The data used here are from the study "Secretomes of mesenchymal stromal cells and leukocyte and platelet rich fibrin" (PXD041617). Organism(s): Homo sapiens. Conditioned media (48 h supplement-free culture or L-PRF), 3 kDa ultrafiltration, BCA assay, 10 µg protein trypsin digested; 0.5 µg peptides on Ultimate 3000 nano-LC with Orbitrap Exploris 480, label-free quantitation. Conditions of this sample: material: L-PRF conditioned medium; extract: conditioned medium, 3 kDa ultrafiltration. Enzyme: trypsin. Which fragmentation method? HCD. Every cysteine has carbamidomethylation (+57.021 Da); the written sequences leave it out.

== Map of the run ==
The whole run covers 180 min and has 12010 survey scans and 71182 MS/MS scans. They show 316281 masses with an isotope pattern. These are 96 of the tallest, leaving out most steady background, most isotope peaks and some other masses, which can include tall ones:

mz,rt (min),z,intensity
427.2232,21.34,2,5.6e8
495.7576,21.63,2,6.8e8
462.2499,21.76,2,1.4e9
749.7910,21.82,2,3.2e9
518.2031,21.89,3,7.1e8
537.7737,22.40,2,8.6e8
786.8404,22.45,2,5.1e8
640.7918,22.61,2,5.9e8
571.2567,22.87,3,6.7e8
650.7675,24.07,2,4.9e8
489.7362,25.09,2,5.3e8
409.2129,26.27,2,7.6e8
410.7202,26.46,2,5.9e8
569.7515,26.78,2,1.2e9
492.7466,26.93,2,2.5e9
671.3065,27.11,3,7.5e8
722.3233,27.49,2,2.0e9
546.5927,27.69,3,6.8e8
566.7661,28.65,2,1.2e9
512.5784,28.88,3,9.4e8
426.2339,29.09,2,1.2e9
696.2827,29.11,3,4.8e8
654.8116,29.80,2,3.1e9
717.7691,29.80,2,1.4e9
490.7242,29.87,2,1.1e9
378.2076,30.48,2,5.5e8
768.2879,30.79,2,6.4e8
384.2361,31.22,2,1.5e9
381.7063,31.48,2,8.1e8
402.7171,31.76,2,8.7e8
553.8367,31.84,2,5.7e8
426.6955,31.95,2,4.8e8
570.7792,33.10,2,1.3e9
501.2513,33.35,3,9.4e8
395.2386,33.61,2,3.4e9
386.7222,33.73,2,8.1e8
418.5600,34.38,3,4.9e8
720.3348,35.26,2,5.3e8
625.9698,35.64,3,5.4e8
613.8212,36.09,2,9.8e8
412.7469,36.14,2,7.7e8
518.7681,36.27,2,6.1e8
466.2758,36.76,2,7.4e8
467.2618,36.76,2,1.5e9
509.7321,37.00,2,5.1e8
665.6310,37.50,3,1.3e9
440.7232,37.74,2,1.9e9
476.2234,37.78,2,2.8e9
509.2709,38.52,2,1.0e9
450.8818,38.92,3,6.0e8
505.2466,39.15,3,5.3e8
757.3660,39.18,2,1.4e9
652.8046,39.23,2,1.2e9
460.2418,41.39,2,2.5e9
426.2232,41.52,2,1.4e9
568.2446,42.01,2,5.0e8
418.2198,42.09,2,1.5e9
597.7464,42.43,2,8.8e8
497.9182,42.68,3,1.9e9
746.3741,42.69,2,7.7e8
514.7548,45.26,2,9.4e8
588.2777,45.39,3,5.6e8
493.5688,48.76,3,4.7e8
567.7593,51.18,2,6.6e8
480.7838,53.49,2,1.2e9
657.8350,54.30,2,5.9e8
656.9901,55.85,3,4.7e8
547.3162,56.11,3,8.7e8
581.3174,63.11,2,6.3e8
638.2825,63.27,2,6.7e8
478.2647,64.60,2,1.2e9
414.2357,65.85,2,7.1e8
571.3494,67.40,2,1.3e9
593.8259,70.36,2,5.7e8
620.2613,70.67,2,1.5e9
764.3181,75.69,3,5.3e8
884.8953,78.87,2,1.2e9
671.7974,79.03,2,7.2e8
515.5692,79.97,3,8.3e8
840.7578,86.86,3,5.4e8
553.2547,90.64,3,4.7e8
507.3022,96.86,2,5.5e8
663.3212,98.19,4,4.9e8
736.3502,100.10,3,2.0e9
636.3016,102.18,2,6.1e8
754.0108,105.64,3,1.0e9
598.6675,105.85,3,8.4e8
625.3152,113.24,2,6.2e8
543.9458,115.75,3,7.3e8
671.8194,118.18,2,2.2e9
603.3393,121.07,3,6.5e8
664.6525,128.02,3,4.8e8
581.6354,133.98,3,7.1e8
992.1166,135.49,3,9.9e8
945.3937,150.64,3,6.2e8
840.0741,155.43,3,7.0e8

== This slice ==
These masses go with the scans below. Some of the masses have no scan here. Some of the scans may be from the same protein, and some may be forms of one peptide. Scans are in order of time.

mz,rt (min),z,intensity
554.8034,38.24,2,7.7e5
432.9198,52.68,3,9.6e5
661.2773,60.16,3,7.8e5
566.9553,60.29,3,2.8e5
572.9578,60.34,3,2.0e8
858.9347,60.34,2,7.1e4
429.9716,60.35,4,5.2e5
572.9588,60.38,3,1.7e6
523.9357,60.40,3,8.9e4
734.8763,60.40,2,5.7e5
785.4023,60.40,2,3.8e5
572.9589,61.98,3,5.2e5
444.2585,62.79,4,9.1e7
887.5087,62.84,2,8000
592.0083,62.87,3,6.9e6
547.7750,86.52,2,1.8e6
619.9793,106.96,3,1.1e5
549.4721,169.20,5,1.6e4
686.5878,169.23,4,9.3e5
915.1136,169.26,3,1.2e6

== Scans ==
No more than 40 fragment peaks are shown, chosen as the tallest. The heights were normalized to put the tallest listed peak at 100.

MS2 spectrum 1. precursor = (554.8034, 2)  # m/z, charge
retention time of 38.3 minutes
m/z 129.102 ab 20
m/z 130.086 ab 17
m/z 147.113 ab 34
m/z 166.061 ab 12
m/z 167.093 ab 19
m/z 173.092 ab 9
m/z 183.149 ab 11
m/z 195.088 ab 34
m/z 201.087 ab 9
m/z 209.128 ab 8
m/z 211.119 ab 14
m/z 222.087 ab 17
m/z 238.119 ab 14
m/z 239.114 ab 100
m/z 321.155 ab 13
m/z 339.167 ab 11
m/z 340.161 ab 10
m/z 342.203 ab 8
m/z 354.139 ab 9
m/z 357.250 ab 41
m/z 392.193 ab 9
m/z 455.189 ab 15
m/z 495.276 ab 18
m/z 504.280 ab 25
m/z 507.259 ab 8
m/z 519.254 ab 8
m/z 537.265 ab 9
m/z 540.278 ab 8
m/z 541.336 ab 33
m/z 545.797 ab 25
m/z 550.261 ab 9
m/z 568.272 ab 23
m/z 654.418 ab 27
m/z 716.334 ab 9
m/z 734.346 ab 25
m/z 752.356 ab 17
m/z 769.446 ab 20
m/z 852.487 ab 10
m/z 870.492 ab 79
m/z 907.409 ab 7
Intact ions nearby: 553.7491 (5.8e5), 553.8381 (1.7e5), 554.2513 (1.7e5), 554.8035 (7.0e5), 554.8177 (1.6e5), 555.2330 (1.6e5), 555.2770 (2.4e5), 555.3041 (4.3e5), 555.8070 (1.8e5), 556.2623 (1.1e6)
Hits:
* THTDLPSPLK [99%]
Source protein: Immunoglobulin heavy constant mu (IGHM, P01871) (or a close relative)
Peak identities: y1 147.113, y3 357.250, y5 541.336, y6 654.418, y7 769.446, y8 870.492, y9++ 504.280, b2 239.114, b3 340.161, b4 455.189, b5 568.272, b7 752.356, y1-H2O 129.102, y1-NH3 130.086, y8-H2O 852.487, y9-H2O++ 495.276, b5-H2O 550.261, b7-H2O 734.346, a2 211.119, a5 540.278, p-H2O++ 545.797, HTD internal 354.139

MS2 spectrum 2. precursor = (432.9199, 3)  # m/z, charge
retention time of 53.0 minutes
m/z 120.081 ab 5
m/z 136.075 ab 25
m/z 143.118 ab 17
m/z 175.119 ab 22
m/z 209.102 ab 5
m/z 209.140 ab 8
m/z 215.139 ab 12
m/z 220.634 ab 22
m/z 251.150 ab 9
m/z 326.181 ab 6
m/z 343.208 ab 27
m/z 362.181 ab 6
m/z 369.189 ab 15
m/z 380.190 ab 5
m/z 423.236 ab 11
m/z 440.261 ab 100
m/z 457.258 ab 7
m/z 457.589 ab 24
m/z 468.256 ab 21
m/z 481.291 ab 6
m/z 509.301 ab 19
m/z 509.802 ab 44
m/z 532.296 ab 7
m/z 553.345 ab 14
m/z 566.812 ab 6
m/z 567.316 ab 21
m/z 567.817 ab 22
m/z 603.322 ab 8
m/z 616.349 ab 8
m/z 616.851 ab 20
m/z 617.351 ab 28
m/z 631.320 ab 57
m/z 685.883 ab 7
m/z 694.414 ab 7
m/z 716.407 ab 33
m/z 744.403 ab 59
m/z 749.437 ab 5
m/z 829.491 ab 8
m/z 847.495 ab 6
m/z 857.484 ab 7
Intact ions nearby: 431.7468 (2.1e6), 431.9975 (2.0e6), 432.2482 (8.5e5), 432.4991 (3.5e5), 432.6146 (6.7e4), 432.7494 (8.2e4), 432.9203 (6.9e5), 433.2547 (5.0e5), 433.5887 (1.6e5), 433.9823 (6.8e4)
Hits:
* RPDVYLLPPAR [99%]
Source protein: Immunoglobulin heavy constant mu (IGHM, P01871) (or a close relative)
Peak identities: y1 175.119, y3 343.208, y4 440.261, y4++ 220.634, y5 553.345, y7 829.491, b3 369.189, b4 468.256, b5 631.320, b6 744.403, b7 857.484, y3-NH3 326.181, y4-NH3 423.236, a5 603.322, a6 716.407, Y immonium 136.075

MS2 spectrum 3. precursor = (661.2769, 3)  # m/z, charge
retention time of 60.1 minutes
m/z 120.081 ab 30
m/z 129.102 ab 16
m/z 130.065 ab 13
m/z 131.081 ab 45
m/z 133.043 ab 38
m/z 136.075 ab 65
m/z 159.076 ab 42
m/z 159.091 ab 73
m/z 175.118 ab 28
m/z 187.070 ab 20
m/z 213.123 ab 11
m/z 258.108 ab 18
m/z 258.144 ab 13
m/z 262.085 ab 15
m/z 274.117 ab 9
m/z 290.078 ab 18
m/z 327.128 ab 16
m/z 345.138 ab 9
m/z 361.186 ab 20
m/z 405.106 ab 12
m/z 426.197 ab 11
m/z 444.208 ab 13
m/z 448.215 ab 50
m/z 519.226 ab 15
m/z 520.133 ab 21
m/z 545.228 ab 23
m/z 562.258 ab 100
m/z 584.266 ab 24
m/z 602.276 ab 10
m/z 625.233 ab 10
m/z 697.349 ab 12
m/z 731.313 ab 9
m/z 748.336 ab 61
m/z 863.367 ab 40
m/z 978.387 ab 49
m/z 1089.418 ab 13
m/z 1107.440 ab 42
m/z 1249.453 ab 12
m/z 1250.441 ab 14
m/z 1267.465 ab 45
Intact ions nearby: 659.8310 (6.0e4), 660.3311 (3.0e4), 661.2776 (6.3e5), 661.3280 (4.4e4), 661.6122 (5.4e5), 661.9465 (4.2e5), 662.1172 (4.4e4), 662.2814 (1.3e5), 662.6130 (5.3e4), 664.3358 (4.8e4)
Hits:
* SAVGEASICEDDWNSGER [99%]
Source protein: Immunoglobulin heavy constant mu (IGHM, P01871)
Peak identities: y1 175.118, y3 361.186, y4 448.215, y5 562.258, y6 748.336, y7 863.367, y8 978.387, y9 1107.440, y10 1267.465, b2 159.076, b3 258.144, b5 444.208, b7 602.276, y5-NH3 545.228, y6-NH3 731.313, y9-H2O 1089.418, y10-H2O 1249.453, y10-NH3 1250.441, y10-H2O++ 625.233, b5-H2O 426.197, b7-H2O 584.266, b8-H2O 697.349, a2 131.081, GE internal 187.070, GEA internal 258.108, CE-CO internal 262.085, CE internal 290.078, GEAS internal 345.138, CED internal 405.106, CEDD internal 520.133, C(cam) immonium 133.043, W immonium 159.091

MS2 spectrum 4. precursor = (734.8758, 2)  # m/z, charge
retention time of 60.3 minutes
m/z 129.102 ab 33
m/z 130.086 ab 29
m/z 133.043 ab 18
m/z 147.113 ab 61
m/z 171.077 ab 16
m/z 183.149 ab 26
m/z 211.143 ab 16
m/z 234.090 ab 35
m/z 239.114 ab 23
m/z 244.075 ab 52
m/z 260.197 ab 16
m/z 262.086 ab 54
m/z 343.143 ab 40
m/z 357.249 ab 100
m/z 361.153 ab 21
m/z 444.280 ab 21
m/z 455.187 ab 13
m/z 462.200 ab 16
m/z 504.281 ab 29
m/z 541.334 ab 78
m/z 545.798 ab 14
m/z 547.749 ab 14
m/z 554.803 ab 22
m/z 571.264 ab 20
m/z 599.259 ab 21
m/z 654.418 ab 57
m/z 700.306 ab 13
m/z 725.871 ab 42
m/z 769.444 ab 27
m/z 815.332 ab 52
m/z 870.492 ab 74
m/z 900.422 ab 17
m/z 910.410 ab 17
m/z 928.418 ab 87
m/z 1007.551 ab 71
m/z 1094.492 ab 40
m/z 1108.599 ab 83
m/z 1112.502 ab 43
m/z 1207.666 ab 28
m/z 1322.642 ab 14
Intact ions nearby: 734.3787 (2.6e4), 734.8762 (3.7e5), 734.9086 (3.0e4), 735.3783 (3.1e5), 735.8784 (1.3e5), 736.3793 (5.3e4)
Against scan 1, this peptide measures about 360.14 Da heavier. The peaks in common include that scan's y1, y3, y5, y6, y7, y8 and y9++. Moved by the same mass: that scan's b2 to 599.259 (b5 here), b3 to 700.306 (b6 here), b4 to 815.332 (b7 here), b5 to 928.418 (b8 here), b7 to 1112.502 (b10 here).
Hits:
* CTVTHTDLPSPLK [99%]
Source protein: Immunoglobulin heavy constant mu (IGHM, P01871) (or a close relative)
Peak identities: y1 147.113, y2 260.197, y3 357.249, y4 444.280, y5 541.334, y6 654.418, y7 769.444, y8 870.492, y9 1007.551, y9++ 504.281, y10 1108.599, y10++ 554.803, y11 1207.666, b2 262.086, b3 361.153, b4 462.200, b5 599.259, b6 700.306, b7 815.332, b8 928.418, b10 1112.502, b12 1322.642, y1-H2O 129.102, y1-NH3 130.086, y10-H2O++ 545.798, b2-H2O 244.075, b3-H2O 343.143, b8-H2O 910.410, b10-H2O 1094.492, b10-H2O++ 547.749, a1 133.043, a2 234.090, a5 571.264, a8 900.422, p-H2O++ 725.871, LP-CO internal 183.149, LP internal 211.143, TH internal 239.114, THTD internal 455.187

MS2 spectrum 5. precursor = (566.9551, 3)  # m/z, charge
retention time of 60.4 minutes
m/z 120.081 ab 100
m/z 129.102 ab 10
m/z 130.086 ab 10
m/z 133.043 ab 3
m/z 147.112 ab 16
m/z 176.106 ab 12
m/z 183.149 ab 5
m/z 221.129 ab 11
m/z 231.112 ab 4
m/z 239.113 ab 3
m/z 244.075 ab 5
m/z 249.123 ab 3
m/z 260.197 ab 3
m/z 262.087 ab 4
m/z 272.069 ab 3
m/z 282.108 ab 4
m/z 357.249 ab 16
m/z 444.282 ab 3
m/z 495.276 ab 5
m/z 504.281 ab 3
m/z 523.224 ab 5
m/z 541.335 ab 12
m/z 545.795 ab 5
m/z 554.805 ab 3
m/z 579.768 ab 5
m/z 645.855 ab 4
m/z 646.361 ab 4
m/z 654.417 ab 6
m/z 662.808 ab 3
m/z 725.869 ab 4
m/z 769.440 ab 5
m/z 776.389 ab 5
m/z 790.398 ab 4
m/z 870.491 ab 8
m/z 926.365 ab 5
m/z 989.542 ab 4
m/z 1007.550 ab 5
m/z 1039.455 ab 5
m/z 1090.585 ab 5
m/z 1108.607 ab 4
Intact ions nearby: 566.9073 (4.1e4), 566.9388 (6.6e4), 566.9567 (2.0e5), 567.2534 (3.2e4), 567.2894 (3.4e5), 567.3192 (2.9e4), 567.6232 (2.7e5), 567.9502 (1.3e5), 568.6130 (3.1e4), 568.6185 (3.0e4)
Compared with scan 4, the neutral mass is about 230.11 Da heavier. Shared peaks include that scan's y3, y4, y5, y6, y7, y8, y9 and y9++.
Hits:
* FTCTVT(-h2o)HTDLPSPLK [55%]
* FTCT(-h2o)VTHTDLPSPLK [30%]
These differ only in where the modification sits.
Source protein: Immunoglobulin heavy constant mu (IGHM, P01871) (or a close relative)
Peak identities for the first candidate: y1 147.112, y2 260.197, y3 357.249, y4 444.282, y5 541.335, y6 654.417, y7 769.440, y8 870.491, y9 1007.550, y9++ 504.281, y10 1090.585, y10++ 545.795, y12++ 645.855, y13++ 725.869, y14++ 776.389, b2 249.123, b9++ 523.224, b10++ 579.768, y1-H2O 129.102, y1-NH3 130.086, y9-H2O 989.542, y9-H2O++ 495.276, b2-H2O 231.112, b12-H2O++ 662.808, a2 221.129, HT internal 239.113, TC-H2O internal 244.075, TC internal 262.087, F immonium 120.081, C(cam) immonium 133.043, y12++ iso1 646.361

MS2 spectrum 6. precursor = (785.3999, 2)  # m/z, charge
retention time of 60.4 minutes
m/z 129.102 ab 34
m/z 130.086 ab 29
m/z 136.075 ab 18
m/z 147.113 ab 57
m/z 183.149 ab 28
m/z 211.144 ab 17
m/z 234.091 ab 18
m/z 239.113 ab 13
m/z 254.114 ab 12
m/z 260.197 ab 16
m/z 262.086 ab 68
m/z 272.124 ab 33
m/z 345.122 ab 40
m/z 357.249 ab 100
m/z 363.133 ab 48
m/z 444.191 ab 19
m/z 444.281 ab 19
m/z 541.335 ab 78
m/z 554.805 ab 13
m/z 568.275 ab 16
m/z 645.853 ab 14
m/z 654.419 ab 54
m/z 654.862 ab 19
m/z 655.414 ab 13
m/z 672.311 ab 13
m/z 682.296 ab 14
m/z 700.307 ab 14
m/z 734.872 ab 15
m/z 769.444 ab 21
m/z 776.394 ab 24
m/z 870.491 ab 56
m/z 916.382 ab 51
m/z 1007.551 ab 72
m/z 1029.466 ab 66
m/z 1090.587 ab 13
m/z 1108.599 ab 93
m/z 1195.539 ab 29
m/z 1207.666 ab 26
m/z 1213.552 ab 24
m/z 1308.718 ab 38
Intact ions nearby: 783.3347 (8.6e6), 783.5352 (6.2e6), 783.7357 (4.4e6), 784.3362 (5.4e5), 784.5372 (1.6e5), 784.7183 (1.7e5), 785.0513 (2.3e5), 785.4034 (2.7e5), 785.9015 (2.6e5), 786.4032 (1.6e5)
Against scan 4, the neutral mass is about 101.05 Da heavier. The two peak together, so the shorter may have broken off the longer in the ion source. Recurring here: scan 4's y5, y6, y7, y8, y9, y10, y10++ and y11. Shifted by that mass: that scan's b2 to 363.133 (b3 here), b5 to 700.307 (b6 here), b7 to 916.382 (b8 here), b8 to 1029.466 (b9 here), b10 to 1213.552 (b11 here).
Hits:
* TCTVTHTDLPSPLK [99%]
Source protein: Immunoglobulin heavy constant mu (IGHM, P01871) (or a close relative)
Peak identities: y1 147.113, y2 260.197, y3 357.249, y4 444.281, y5 541.335, y6 654.419, y7 769.444, y8 870.491, y9 1007.551, y10 1108.599, y10++ 554.805, y11 1207.666, y12 1308.718, y12++ 654.862, y13++ 734.872, b2 262.086, b3 363.133, b6 700.307, b8 916.382, b9 1029.466, b11 1213.552, y1-H2O 129.102, y1-NH3 130.086, y10-H2O 1090.587, y12-H2O++ 645.853, b3-H2O 345.122, b4-H2O 444.191, b6-H2O 682.296, b11-H2O 1195.539, a2 234.091, a6 672.311, p-H2O++ 776.394, LP-CO internal 183.149, LP internal 211.144, TH internal 239.113

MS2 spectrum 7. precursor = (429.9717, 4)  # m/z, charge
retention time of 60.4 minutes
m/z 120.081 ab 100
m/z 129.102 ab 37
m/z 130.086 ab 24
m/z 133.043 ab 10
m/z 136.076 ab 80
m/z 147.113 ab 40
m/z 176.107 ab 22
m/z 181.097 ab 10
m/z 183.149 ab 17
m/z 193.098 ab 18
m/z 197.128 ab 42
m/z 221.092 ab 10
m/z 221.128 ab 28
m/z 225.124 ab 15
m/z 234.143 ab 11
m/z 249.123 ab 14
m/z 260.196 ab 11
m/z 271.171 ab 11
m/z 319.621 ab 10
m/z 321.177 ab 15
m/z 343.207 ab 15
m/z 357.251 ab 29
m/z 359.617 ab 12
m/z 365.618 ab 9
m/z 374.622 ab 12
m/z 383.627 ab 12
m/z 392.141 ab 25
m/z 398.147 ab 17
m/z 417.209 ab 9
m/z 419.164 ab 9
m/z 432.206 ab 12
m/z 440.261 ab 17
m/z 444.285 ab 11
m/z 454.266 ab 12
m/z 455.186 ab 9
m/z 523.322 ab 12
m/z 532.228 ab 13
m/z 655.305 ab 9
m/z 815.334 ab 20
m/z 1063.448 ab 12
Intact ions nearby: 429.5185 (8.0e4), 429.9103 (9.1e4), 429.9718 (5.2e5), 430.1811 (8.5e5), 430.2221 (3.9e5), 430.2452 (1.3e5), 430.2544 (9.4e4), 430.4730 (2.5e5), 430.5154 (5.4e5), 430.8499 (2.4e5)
Against scan 6, the neutral mass is about 147.07 Da heavier. The peaks in common include scan 6's y1, y2, y3 and y4. Shifted by that mass: scan 6's b8 to 1063.448 (b9 here).
Hits:
* FTCTVTHTDLPSPLK [99%]
Source protein: Immunoglobulin heavy constant mu (IGHM, P01871) (or a close relative)
Peak identities: y1 147.113, y2 260.196, y3 357.251, y4 444.285, y5++ 271.171, b2 249.123, b9 1063.448, b9++ 532.228, y1-H2O 129.102, y1-NH3 130.086, y5-H2O 523.322, a2 221.128, THTD internal 455.186, F immonium 120.081, C(cam) immonium 133.043

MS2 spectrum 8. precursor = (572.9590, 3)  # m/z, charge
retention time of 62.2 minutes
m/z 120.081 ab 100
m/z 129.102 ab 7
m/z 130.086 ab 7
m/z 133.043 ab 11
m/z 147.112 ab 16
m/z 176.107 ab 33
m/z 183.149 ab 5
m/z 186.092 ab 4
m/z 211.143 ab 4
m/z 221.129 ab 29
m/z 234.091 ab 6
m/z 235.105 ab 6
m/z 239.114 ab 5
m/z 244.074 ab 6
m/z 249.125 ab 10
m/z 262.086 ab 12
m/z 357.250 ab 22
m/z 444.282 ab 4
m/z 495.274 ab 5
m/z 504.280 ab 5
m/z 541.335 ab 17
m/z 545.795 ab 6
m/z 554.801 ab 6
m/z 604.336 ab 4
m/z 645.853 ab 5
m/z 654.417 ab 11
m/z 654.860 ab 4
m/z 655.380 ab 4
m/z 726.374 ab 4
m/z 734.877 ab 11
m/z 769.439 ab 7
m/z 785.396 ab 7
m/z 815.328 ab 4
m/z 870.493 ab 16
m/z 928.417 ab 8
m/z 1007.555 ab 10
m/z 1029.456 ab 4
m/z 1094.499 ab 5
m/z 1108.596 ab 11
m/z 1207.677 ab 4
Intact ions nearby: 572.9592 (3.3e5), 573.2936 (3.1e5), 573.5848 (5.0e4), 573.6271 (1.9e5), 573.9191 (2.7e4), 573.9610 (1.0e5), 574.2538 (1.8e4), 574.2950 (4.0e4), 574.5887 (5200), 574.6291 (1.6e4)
The same neutral mass as scan 7, at another charge, but 2 min later. The peaks in common include scan 7's b2, y1, y3 and y4.
Hits:
* FTCTVTHTDLPSPLK [99%]
Source protein: Immunoglobulin heavy constant mu (IGHM, P01871) (or a close relative)
Peak identities: y1 147.112, y3 357.250, y4 444.282, y5 541.335, y6 654.417, y7 769.439, y8 870.493, y9 1007.555, y9++ 504.280, y10 1108.596, y10++ 554.801, y11 1207.677, y11++ 604.336, y12++ 654.860, y13++ 734.877, y14++ 785.396, b2 249.125, y1-H2O 129.102, y1-NH3 130.086, y9-H2O++ 495.274, y10-H2O++ 545.795, y12-H2O++ 645.853, a2 221.129, LP-CO internal 183.149, LP internal 211.143, TC-CO internal 234.091, TH internal 239.114, TC-H2O internal 244.074, TC internal 262.086, F immonium 120.081, C(cam) immonium 133.043

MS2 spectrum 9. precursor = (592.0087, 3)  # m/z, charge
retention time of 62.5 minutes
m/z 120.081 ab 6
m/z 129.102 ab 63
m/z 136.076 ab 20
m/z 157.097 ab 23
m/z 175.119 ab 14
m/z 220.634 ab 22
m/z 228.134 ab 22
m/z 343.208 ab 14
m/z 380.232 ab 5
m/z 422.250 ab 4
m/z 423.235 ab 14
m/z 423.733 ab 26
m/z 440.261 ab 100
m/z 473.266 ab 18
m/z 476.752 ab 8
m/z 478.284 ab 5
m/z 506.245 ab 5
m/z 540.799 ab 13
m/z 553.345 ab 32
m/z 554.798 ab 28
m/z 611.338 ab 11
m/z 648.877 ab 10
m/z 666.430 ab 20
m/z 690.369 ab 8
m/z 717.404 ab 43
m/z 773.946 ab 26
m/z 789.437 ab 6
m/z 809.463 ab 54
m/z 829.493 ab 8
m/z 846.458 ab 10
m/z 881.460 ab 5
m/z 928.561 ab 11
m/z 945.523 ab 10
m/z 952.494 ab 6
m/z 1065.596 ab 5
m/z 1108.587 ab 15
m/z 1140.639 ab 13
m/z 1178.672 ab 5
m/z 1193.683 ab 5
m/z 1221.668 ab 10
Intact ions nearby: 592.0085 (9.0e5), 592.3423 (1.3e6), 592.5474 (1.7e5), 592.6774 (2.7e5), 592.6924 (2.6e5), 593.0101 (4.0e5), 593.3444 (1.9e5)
Relative to scan 2, the neutral mass is about 477.27 Da heavier. The peaks in common include scan 2's y1, y3, y4, y4++, y5 and y7. Shifted by that mass: scan 2's b3 to 846.458 (b8 here), b4 to 945.523 (b9 here), b5 to 1108.587 (b10 here), b6 to 1221.668 (b11 here).
Hits:
* GVALHRPDVYLLPPAR [99%]
Source protein: Immunoglobulin heavy constant mu (IGHM, P01871) (or a close relative)
Peak identities: y1 175.119, y3 343.208, y4 440.261, y4++ 220.634, y5 553.345, y6 666.430, y7 829.493, y8 928.561, y10 1140.639, y11++ 648.877, y12++ 717.404, y13++ 773.946, y14++ 809.463, b2 157.097, b3 228.134, b8 846.458, b8++ 423.733, b9 945.523, b9++ 473.266, b10 1108.587, b10++ 554.798, b11 1221.668, b11++ 611.338, y4-H2O 422.250, y4-NH3 423.235, a2 129.102, a11 1193.683, ALHR internal 478.284, HRPD internal 506.245, Y immonium 136.076

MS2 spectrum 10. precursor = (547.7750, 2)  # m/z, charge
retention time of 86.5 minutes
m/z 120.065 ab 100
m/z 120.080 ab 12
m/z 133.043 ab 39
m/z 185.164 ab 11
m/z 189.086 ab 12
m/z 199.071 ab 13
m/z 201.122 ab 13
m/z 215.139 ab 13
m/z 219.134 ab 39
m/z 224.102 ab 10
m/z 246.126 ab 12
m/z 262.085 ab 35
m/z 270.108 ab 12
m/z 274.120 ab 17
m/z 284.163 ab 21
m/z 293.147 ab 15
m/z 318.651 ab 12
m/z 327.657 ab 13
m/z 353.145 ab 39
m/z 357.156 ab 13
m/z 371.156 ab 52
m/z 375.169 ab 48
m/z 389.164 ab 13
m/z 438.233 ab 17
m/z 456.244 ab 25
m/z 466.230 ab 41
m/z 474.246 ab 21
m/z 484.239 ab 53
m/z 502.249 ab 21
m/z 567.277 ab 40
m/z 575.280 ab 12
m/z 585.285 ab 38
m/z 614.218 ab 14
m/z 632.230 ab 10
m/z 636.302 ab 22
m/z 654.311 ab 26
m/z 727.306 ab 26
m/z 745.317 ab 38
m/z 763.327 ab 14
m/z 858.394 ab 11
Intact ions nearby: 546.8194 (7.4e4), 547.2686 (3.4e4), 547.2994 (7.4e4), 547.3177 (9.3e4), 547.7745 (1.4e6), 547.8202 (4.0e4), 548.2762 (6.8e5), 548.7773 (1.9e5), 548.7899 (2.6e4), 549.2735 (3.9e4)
Hits:
* ESATITCLVT [99%]
Source protein: Immunoglobulin heavy constant mu (IGHM, P01871) (or a close relative)
Peak identities: y1 120.065, y2 219.134, b4 389.164, b5 502.249, b7 763.327, y2-H2O 201.122, y5-H2O 575.280, b2-H2O 199.071, b3-H2O 270.108, b4-H2O 371.156, b5-H2O 484.239, b6-H2O 585.285, b7-H2O 745.317, b8-H2O 858.394, a2 189.086, TI internal 215.139, CL-CO internal 246.126, TC internal 262.085, CL internal 274.120, ITC-H2O internal 357.156, ITC internal 375.169, C(cam) immonium 133.043

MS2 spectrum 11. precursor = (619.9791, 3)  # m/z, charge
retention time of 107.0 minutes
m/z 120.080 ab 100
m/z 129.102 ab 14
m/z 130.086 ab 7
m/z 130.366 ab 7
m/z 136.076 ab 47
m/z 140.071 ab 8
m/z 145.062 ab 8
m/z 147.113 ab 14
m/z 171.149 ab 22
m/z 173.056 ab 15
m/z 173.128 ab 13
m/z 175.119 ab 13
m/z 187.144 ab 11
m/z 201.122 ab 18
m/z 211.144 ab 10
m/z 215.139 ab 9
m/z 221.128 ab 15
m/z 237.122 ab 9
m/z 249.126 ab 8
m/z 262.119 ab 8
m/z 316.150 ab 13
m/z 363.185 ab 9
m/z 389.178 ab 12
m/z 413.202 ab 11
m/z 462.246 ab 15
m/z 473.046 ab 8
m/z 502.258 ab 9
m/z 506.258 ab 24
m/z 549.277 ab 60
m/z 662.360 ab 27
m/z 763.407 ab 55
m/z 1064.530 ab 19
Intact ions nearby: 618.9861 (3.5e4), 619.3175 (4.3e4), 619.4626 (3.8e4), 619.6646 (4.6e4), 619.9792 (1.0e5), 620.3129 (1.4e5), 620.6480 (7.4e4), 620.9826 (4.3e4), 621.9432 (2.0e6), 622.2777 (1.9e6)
Hits:
* VTDLTTYDSVTISWTR [99%]
Source protein: Immunoglobulin heavy constant mu (IGHM, P01871) (or a close relative)
Peak identities: y1 175.119, y3 462.246, y4 549.277, y5 662.360, y6 763.407, y9 1064.530, b2 201.122, b3 316.150, a2 173.128, LT-CO internal 187.144, LT internal 215.139, Y immonium 136.076

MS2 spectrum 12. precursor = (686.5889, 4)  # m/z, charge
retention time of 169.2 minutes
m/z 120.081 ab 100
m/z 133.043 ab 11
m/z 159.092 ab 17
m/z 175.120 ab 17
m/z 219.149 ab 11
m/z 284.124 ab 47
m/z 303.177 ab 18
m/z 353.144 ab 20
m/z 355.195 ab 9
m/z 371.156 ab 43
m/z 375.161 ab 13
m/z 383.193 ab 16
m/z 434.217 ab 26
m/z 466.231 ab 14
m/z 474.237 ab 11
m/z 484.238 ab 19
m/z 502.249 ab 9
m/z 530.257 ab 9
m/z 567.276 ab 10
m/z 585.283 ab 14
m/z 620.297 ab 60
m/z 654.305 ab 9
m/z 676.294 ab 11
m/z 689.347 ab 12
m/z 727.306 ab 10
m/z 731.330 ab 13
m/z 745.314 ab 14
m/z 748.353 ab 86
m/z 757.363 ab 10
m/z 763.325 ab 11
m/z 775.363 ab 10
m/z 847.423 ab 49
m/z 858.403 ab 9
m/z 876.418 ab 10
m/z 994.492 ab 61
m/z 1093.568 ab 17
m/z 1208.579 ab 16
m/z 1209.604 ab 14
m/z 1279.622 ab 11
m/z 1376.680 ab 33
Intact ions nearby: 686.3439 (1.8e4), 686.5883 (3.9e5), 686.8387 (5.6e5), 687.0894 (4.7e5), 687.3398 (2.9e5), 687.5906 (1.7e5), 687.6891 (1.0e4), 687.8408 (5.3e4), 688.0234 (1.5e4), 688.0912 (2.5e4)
Hits:
* ESATITCLVTGFSPADVFVQWMQR [99%]
Source protein: Immunoglobulin heavy constant mu (IGHM, P01871) (or a close relative)
Peak identities: y1 175.120, y2 303.177, y3 434.217, y4 620.297, y5 748.353, y6 847.423, y7 994.492, y8 1093.568, y9 1208.579, y10 1279.622, y11 1376.680, b5 502.249, b7 763.325, b8 876.418, y5-NH3 731.330, b4-H2O 371.156, b5-H2O 484.238, b6-H2O 585.283, b7-H2O 745.314, b8-H2O 858.403, PAD internal 284.124, PADV internal 383.193, TCLV internal 474.237, PADVF internal 530.257, F immonium 120.081, C(cam) immonium 133.043, W immonium 159.092

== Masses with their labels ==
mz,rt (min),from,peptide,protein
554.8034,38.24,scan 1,THTDLPSPLK,IGHM (or a close relative)
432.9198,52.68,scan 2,RPDVYLLPPAR,IGHM (or a close relative)
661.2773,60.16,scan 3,SAVGEASICEDDWNSGER,IGHM
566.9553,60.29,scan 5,FTCTVT(-h2o)HTDLPSPLK (site uncertain),IGHM (or a close relative)
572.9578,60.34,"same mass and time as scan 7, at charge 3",FTCTVTHTDLPSPLK,IGHM (or a close relative)
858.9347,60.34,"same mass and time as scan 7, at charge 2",FTCTVTHTDLPSPLK,IGHM (or a close relative)
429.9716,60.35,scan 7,FTCTVTHTDLPSPLK,IGHM (or a close relative)
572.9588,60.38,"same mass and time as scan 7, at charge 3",FTCTVTHTDLPSPLK,IGHM (or a close relative)
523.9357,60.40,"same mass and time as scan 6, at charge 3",TCTVTHTDLPSPLK,IGHM (or a close relative)
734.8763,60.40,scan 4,CTVTHTDLPSPLK,IGHM (or a close relative)
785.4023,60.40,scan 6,TCTVTHTDLPSPLK,IGHM (or a close relative)
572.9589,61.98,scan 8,FTCTVTHTDLPSPLK,IGHM (or a close relative)
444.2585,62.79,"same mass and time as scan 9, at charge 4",GVALHRPDVYLLPPAR,IGHM (or a close relative)
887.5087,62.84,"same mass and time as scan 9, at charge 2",GVALHRPDVYLLPPAR,IGHM (or a close relative)
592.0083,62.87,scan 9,GVALHRPDVYLLPPAR,IGHM (or a close relative)
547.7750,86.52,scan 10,ESATITCLVT,IGHM (or a close relative)
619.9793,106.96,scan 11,VTDLTTYDSVTISWTR,IGHM (or a close relative)
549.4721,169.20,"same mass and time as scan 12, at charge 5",ESATITCLVTGFSPADVFVQWMQR,IGHM (or a close relative)
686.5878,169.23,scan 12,ESATITCLVTGFSPADVFVQWMQR,IGHM (or a close relative)
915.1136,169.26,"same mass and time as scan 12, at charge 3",ESATITCLVTGFSPADVFVQWMQR,IGHM (or a close relative)

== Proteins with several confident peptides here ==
- Scans 1, 2, 3, 4, 5, 6, 7, 8, 9, 10, 11 and 12: 10 peptides of Immunoglobulin heavy constant mu (IGHM, P01871). These scans cover residues 246-261, 283-315, 323-338 and 345-368 of its 474 residues. 9 of the peptides could also come from a close relative.